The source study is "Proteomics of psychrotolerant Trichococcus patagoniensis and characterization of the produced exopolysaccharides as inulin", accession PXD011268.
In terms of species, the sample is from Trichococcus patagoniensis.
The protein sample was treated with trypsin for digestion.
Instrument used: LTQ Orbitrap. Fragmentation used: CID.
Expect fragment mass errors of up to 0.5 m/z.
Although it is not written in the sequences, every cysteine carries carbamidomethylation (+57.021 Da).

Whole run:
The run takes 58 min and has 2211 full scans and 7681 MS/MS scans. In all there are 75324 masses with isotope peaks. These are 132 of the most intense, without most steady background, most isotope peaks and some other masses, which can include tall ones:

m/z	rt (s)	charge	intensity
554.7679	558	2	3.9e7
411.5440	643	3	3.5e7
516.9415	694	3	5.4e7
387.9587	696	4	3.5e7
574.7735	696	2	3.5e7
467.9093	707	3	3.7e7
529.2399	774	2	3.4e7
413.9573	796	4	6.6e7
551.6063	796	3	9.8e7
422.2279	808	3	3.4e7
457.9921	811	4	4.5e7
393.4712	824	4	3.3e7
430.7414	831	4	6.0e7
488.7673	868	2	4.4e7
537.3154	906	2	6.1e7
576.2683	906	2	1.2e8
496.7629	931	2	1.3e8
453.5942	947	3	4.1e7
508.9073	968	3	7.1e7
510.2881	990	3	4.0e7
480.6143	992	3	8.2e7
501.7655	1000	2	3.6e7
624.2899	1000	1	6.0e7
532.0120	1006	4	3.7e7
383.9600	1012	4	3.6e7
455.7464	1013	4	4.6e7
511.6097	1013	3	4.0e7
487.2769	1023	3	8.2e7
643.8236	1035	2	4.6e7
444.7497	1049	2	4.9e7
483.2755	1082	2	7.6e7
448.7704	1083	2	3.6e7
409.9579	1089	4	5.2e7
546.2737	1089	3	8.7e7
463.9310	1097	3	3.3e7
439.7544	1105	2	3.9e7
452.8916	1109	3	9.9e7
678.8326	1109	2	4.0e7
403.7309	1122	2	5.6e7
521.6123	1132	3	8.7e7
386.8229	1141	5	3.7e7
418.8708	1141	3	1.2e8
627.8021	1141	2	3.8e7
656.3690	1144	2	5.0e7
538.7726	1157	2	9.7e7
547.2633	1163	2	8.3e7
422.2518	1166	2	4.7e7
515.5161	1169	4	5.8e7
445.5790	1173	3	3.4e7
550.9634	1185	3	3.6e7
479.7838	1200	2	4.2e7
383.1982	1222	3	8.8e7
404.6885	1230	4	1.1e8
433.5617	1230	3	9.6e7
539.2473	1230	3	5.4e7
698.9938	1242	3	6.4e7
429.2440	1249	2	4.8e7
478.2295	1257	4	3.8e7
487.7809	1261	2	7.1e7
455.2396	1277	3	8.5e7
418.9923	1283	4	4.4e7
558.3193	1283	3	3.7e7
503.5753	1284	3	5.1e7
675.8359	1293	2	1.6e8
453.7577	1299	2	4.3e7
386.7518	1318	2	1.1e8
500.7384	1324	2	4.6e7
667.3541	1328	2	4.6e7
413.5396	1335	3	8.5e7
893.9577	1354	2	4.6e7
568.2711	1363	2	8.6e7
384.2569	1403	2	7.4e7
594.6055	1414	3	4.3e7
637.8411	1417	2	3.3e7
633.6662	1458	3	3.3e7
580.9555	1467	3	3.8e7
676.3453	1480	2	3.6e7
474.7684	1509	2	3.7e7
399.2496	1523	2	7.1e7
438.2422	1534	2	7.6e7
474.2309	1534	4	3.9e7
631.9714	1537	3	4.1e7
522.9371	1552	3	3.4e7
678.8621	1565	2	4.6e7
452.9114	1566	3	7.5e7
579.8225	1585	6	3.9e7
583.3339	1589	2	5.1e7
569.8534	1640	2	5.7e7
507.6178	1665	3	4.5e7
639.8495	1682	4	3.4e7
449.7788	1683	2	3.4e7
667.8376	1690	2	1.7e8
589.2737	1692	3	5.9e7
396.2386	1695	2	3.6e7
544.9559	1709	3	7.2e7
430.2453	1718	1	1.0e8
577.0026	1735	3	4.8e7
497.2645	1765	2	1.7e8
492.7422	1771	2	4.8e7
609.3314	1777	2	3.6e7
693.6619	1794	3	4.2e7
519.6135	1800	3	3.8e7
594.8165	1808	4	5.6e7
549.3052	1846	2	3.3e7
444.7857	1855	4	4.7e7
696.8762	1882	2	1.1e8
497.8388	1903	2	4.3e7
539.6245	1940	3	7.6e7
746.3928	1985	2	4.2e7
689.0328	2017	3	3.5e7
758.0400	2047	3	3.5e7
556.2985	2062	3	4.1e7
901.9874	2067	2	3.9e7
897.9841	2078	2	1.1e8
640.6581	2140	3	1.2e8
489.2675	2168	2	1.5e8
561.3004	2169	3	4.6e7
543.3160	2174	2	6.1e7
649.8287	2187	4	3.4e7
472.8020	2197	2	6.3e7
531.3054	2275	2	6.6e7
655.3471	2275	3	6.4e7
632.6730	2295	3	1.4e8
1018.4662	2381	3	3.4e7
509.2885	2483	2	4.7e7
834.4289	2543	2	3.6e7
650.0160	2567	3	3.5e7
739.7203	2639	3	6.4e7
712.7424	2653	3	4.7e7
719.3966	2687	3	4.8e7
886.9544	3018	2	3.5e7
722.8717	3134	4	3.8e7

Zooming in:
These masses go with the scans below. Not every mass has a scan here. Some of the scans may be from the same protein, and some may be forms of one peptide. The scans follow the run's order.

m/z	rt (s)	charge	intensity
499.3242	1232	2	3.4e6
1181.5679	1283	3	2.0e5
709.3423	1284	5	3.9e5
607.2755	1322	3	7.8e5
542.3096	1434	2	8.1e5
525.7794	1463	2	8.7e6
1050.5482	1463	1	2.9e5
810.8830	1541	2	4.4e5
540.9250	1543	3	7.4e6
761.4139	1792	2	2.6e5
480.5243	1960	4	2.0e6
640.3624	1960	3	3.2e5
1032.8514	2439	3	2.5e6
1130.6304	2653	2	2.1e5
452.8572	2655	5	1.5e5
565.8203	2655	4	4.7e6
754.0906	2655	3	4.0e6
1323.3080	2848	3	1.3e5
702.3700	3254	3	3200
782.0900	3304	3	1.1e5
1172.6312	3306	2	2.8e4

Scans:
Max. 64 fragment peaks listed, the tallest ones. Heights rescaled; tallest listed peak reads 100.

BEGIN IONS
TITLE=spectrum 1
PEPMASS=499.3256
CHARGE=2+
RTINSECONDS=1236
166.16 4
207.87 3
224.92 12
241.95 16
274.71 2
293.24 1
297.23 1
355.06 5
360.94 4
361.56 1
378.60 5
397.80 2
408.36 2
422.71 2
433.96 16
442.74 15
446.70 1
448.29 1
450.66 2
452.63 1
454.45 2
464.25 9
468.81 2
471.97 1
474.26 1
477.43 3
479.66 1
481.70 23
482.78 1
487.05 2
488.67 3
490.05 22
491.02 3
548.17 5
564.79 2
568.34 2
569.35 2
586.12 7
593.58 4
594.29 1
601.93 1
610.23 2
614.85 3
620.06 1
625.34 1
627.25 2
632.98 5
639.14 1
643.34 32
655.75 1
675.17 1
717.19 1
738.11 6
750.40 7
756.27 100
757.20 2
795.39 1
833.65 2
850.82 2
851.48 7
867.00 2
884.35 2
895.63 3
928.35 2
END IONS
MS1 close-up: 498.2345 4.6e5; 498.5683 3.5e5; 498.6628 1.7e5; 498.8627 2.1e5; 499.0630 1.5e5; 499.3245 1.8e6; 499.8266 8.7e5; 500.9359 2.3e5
Best match: IQLGPKLTK
P(correct): 99%
Protein: Cell division protein FtsZ (ftsZ, A0A2T5IR51)
Labelled peaks: 360.94 is y3 +LTK; 586.12 is y5 +PK; 643.34 is y6 +G; 756.27 is y7 +L; 378.60 is y7++; 884.35 is y8 +Q; 442.74 is y8++; 241.95 is b2 +IQ; 355.06 is b3 +L; 750.40 is b7; 851.48 is b8 +T; 568.34 is y5-H2O; 569.35 is y5-NH3; 224.92 is b2-NH3; 490.05 is precursor-H2O++; 757.20 is y7 M+1

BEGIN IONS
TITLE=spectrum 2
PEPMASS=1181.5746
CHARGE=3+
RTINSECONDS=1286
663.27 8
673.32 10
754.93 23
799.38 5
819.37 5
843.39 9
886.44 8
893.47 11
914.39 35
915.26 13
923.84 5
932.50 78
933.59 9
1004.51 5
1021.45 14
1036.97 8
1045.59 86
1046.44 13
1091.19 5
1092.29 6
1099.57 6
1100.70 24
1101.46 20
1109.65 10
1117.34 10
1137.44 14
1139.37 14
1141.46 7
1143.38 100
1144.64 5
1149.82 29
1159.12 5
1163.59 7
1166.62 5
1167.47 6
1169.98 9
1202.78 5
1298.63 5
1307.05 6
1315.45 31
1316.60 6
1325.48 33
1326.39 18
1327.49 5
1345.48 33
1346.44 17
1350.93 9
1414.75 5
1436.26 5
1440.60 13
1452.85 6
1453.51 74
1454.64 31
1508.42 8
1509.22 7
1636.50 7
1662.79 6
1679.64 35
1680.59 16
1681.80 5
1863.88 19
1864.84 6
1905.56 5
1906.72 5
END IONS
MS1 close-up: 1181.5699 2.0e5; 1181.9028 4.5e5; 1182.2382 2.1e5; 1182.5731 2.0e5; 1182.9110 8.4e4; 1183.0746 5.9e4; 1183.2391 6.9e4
Best match: DTNVREQAPQSVQPEPEEYPVKQTENNYPR
P(correct): 99%
Protein: Cell division protein FtsZ (ftsZ, A0A2T5IR51)
Labelled peaks: 663.27 is y5; 893.47 is y7 +TE; 1021.45 is y8 +Q; 1345.48 is y11 +PVK; 673.32 is y11++; 754.93 is y12++ +Y; 819.37 is y13++ +E; 1863.88 is y15 +PE; 932.50 is y15++; 1045.59 is y17++ +PE; 1159.12 is y19++ +VQ; 1202.78 is y20++ +S; 1315.45 is y22++ +PQ; 1350.93 is y23++ +A; 1414.75 is y24++ +Q; 1143.38 is y29+++; 843.39 is b7; 914.39 is b8 +A; 1139.37 is b10 +PQ; 1453.51 is b13 +SVQ; 1679.64 is b15 +PE; 1099.57 is b19++; 1440.60 is b25++; 1636.50 is b28++ +NNY; 1100.70 is y18-H2O++; 886.44 is a8; 1109.65 is y18++ or y28+++; 1325.48 is b12 or b23++; 915.26 is b8 M+1; 1346.44 is y11 M+1; 1454.64 is b13 M+1; 1680.59 is b15 M+1; 1864.84 is y15 M+1

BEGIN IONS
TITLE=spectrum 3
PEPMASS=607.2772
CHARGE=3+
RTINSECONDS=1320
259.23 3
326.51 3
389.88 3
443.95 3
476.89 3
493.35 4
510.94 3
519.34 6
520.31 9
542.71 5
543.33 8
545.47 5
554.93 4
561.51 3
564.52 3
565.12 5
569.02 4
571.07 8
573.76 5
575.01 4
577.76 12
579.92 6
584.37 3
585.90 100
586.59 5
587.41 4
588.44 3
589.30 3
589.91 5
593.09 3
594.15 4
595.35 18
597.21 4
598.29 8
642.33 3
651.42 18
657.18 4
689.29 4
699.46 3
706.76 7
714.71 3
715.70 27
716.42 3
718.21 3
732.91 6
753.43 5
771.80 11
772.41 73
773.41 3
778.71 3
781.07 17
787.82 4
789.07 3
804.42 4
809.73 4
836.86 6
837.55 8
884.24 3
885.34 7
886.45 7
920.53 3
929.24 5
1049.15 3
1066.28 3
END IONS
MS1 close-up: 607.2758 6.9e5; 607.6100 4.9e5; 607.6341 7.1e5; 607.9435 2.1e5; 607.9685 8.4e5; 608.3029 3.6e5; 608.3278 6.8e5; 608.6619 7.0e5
Best match: M(+15.99)ELEFDSSM(+15.99)SDGAKIK
P(correct): 99%
Protein: Cell division protein FtsZ (ftsZ, A0A2T5IR51)
Labelled peaks: 476.89 is y9++; 520.31 is y10++ +S; 577.76 is y11++ +D; 651.42 is y12++ +F; 715.70 is y13++ +E; 772.41 is y14++ +L; 519.34 is b4; 595.35 is b10++; 781.07 is b14++; 771.80 is b14-H2O++

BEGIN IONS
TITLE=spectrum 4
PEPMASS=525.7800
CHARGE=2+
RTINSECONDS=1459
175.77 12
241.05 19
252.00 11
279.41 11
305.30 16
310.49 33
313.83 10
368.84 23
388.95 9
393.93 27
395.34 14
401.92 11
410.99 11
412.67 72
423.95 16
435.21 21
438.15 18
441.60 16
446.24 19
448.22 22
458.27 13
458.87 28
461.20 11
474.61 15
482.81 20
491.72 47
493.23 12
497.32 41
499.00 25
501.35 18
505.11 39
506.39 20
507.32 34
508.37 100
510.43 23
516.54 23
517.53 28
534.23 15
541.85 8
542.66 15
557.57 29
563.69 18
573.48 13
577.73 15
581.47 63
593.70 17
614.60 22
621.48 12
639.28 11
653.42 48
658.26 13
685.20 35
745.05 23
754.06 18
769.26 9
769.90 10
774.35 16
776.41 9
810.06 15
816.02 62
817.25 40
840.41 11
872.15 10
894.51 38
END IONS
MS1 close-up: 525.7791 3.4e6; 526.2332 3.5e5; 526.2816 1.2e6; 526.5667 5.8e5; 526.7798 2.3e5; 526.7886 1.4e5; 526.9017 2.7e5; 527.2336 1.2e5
Best match: YAAEGIADLK
P(correct): 90%
Protein: Cell division protein FtsZ (ftsZ, A0A2T5IR51)
Labelled peaks: 745.05 is y7; 816.02 is y8 +A; 491.72 is b5; 516.54 is precursor-H2O++

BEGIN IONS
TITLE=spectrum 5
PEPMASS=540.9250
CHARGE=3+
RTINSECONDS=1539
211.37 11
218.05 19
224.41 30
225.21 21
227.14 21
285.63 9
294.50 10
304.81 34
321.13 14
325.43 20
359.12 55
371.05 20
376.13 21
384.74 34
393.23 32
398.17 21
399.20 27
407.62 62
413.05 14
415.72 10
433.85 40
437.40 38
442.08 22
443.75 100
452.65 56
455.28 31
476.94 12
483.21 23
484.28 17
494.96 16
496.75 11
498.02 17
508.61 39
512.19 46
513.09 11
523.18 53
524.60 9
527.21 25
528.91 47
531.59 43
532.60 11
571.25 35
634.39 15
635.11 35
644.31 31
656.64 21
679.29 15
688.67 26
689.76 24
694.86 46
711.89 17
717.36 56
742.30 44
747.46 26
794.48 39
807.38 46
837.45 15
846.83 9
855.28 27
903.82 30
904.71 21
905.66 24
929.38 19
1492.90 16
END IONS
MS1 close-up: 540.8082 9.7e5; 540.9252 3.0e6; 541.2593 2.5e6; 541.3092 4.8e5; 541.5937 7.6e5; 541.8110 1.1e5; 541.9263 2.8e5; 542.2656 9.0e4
Best match: YSHSEIPDSPDFVK
P(correct): 90%
Protein: Acetolactate synthase (C8U37_10844, A0A2T5IKX7)
Labelled peaks: 393.23 is y3 +FVK; 807.38 is y7; 452.65 is y8++ +P; 717.36 is b6; 359.12 is b6++; 407.62 is b7++ +P; 929.38 is b8 +D; 688.67 is b12++; 679.29 is b12-H2O++

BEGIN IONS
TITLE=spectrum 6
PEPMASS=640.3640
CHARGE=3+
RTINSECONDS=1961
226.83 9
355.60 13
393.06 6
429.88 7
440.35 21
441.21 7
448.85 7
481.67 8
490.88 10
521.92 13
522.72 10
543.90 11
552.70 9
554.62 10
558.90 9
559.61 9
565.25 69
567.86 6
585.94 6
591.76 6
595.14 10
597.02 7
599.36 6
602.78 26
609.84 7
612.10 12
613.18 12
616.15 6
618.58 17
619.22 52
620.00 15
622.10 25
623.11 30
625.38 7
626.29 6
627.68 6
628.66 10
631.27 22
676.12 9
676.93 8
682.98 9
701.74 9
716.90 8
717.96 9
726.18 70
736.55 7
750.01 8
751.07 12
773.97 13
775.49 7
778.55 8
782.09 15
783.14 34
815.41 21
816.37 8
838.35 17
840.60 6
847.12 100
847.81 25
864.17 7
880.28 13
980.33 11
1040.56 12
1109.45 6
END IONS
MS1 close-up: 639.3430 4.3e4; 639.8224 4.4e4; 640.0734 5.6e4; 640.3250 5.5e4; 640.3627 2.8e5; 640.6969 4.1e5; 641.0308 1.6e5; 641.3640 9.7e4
Best match: LLEIVDKKTPM(+15.99)LEAFR
P(correct): 99%
Protein: Cell division protein FtsZ (ftsZ, A0A2T5IR51)
Labelled peaks: 393.06 is y3 +AFR; 782.09 is y6 +M(+15.99)LE; 980.33 is y8 +TP; 490.88 is y8++; 554.62 is y9++ +K; 619.22 is y10++ +K; 676.12 is y11++ +D; 726.18 is y12++ +V; 847.12 is y14++ +EI; 565.25 is y14+++; 602.78 is y15+++ +L; 226.83 is b2 +LL; 682.98 is b6; 1040.56 is b9 +KKT; 481.67 is y8-H2O++; 521.92 is y4 or y13+++

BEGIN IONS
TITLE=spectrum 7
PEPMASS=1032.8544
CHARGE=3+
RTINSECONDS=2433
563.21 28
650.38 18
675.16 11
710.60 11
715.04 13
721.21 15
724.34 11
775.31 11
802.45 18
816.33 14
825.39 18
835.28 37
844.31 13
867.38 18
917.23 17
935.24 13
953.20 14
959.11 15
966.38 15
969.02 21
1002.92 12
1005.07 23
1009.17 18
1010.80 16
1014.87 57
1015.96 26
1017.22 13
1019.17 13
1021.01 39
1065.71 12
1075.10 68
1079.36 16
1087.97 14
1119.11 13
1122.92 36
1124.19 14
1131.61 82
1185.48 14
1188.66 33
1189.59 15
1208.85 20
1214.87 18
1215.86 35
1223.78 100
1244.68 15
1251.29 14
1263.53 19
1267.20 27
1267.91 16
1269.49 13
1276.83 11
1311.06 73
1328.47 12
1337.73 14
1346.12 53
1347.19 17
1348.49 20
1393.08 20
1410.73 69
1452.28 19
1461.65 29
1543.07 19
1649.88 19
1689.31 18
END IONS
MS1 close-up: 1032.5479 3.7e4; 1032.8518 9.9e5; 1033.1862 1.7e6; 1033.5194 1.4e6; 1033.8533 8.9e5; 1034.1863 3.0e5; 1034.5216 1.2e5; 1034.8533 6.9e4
Best match: M(+15.99)IEEGVKGVEFIVANTDTQALNASSAETR
P(correct): 99%
Protein: Cell division protein FtsZ (ftsZ, A0A2T5IR51)
Labelled peaks: 563.21 is y5; 650.38 is y6 +S; 721.21 is y7 +A; 835.28 is y8 +N; 1649.88 is y16; 825.39 is y16++; 1005.07 is y19++ +FIV; 1119.11 is y21++ +VE; 675.16 is b6; 1348.49 is b12; 867.38 is b16++; 1075.10 is b20++; 1131.61 is b21++ +L; 1188.66 is b22++ +N; 1223.78 is b23++ +A; 1267.91 is b24++ +S; 1311.06 is b25++ +S; 1461.65 is b28++ +AET; 966.38 is b18-H2O++; 1337.73 is b26-H2O++; 775.31 is a7

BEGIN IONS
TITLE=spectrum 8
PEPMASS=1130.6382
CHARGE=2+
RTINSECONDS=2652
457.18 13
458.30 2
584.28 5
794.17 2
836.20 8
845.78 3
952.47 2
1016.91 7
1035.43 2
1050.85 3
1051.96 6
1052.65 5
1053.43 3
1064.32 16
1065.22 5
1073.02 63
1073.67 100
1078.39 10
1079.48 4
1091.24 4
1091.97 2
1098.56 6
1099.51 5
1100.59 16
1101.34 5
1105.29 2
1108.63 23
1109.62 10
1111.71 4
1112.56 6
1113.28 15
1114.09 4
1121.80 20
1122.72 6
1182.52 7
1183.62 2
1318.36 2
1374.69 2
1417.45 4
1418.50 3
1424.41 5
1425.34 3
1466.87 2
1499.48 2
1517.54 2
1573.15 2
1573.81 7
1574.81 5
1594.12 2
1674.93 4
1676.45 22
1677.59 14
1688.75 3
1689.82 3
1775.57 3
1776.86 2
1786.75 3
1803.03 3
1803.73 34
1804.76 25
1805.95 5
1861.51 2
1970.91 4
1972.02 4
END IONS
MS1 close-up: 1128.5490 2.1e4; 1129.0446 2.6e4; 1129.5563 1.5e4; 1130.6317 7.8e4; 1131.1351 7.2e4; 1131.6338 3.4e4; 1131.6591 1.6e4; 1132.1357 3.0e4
Best match: DLGALTVGVVTRPFTFEGPKR
P(correct): 90%
Protein: Cell division protein FtsZ (ftsZ, A0A2T5IR51)
Labelled peaks: 457.18 is y4; 1078.39 is y9; 952.47 is y17++; 1073.02 is y20++ +LGA; 1182.52 is b12; 1674.93 is b16; 1803.73 is b17 +E; 1573.81 is y14-NH3; 1064.32 is y20-H2O++; 1786.75 is b17-NH3; 1121.80 is precursor-H2O++; 458.30 is y4 M+1; 1079.48 is y9 M+1; 1183.62 is b12 M+1; 1574.81 is y14-NH3 M+1; 1804.76 is b17 M+1

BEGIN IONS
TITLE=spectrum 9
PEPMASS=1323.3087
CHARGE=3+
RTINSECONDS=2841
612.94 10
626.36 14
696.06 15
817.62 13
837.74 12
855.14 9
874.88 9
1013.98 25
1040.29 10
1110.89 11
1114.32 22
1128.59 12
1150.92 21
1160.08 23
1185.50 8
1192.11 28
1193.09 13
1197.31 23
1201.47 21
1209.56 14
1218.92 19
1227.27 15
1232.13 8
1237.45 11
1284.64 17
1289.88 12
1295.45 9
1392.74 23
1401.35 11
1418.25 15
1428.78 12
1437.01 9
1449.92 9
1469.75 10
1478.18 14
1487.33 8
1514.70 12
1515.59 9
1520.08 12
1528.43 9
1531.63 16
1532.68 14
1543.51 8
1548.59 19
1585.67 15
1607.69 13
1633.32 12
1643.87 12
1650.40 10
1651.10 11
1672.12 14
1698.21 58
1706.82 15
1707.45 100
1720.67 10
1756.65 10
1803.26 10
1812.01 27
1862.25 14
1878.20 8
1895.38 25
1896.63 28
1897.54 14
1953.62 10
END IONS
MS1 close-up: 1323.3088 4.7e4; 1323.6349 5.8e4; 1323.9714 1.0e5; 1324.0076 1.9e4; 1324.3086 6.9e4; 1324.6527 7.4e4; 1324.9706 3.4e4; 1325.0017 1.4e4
Best match: KAAEESEQQISEALAGADMIFVTCGM(+15.99)GGGTGTGAAPIVAR
P(correct): 75%
Lower-ranked matches: KAAEESEQQISEALAGADM(+15.99)IFVTCGMGGGTGTGAAPIVAR [25%]
Protein: Cell division protein FtsZ (ftsZ, A0A2T5IR51)
Labelled peaks (first sequence): 626.36 is y6; 1548.59 is y17; 874.88 is y19++ +VT; 1192.11 is y25++; 1720.67 is y35++; 1114.32 is b10; 1201.47 is b11 +S; 1514.70 is b14 +EAL; 1585.67 is b15 +A; 1110.89 is b21++; 1160.08 is b22++ +V; 1392.74 is b26++; 1449.92 is b28++ +GG; 1478.18 is b29++ +G; 1607.69 is b32++ +TGT; 1672.12 is b34++ +GA; 1707.45 is b35++ +A; 1862.25 is b38++ +PIV; 1531.63 is y17-NH3; 1698.21 is b35-H2O++; 1803.26 is b37-H2O++; 1515.59 is b14 M+1; 1532.68 is y17-NH3 M+1

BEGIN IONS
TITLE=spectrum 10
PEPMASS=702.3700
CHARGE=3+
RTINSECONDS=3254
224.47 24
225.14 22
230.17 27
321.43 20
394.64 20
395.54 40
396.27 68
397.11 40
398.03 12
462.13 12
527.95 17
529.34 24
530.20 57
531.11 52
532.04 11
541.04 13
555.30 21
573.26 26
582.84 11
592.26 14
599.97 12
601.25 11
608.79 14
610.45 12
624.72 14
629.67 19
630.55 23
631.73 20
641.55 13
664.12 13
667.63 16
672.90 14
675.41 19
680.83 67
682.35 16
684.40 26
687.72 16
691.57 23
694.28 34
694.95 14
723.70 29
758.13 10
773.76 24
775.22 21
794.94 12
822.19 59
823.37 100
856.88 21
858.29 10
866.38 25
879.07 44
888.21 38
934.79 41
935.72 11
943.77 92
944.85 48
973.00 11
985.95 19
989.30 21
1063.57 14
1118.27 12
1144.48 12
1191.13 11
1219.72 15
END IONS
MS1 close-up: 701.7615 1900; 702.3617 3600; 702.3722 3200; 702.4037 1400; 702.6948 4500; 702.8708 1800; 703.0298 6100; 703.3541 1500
Best match: no reliable match

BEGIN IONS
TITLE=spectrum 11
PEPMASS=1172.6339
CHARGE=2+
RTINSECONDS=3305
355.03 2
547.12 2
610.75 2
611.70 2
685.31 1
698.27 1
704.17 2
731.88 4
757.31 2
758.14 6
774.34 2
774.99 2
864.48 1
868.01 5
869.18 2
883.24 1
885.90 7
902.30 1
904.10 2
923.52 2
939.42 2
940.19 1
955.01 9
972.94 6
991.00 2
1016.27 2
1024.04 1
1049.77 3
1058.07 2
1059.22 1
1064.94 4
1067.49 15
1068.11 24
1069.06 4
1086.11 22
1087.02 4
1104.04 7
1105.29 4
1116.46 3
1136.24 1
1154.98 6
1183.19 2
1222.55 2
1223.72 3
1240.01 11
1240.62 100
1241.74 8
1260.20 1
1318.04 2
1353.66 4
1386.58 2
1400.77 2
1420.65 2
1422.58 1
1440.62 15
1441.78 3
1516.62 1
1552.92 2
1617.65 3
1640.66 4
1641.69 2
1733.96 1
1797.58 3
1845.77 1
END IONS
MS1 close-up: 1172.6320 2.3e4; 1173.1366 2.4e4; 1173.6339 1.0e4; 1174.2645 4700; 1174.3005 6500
Best match: TVDLFQSLSIPQLQNLDGLSR
P(correct): 90%
Protein: Exopolyphosphatase/guanosine-5'-triphosphate, 3'-diphosphate pyrophosphatase (C8U37_12312, A0A2T5IBN7)
Labelled peaks: 547.12 is y5; 902.30 is y8 +QNL; 1240.62 is y11 +PQL; 1353.66 is y12 +I; 1440.62 is y13 +S; 1640.66 is y15 +SL; 757.31 is y7-NH3; 1241.74 is y11 M+1; 1441.78 is y13 M+1; 1641.69 is y15 M+1

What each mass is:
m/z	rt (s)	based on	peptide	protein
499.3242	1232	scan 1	IQLGPKLTK	ftsZ
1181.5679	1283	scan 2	DTNVREQAPQSVQPEPEEYPVKQTENNYPR	ftsZ
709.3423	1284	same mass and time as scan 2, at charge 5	DTNVREQAPQSVQPEPEEYPVKQTENNYPR	ftsZ
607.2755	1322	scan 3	M(+15.99)ELEFDSSM(+15.99)SDGAKIK	ftsZ
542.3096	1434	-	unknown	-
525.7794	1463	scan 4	YAAEGIADLK	ftsZ
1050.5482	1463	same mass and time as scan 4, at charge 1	YAAEGIADLK	ftsZ
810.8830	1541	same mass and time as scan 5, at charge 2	YSHSEIPDSPDFVK	Acetolactate synthase (A0A2T5IKX7)
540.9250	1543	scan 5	YSHSEIPDSPDFVK	Acetolactate synthase (A0A2T5IKX7)
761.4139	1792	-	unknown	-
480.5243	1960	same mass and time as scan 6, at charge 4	LLEIVDKKTPM(+15.99)LEAFR	ftsZ
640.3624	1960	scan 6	LLEIVDKKTPM(+15.99)LEAFR	ftsZ
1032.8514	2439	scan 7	M(+15.99)IEEGVKGVEFIVANTDTQALNASSAETR	ftsZ
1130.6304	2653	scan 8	DLGALTVGVVTRPFTFEGPKR	ftsZ
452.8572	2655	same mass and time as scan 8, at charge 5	DLGALTVGVVTRPFTFEGPKR	ftsZ
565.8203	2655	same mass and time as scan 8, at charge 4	DLGALTVGVVTRPFTFEGPKR	ftsZ
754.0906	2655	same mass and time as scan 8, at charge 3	DLGALTVGVVTRPFTFEGPKR	ftsZ
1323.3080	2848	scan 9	KAAEESEQQISEALAGADMIFVTCGM(+15.99)GGGTGTGAAPIVAR (site uncertain)	ftsZ
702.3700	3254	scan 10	unknown	-
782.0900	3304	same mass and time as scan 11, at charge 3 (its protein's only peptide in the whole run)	TVDLFQSLSIPQLQNLDGLSR	Exopolyphosphatase/guanosine-5'-triphosphate, 3'-diphosphate pyrophosphatase (A0A2T5IBN7) (rests on one peptide)
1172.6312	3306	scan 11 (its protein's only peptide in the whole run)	TVDLFQSLSIPQLQNLDGLSR	Exopolyphosphatase/guanosine-5'-triphosphate, 3'-diphosphate pyrophosphatase (A0A2T5IBN7) (rests on one peptide)

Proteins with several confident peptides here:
- Scans 1, 2, 3, 4, 6, 7, 8 and 9: 8 peptides of Cell division protein FtsZ (ftsZ, A0A2T5IR51). These scans cover residues 1-16, 31-68, 81-120, 124-144, 147-156, 170-185 and 374-403 of its 429 residues.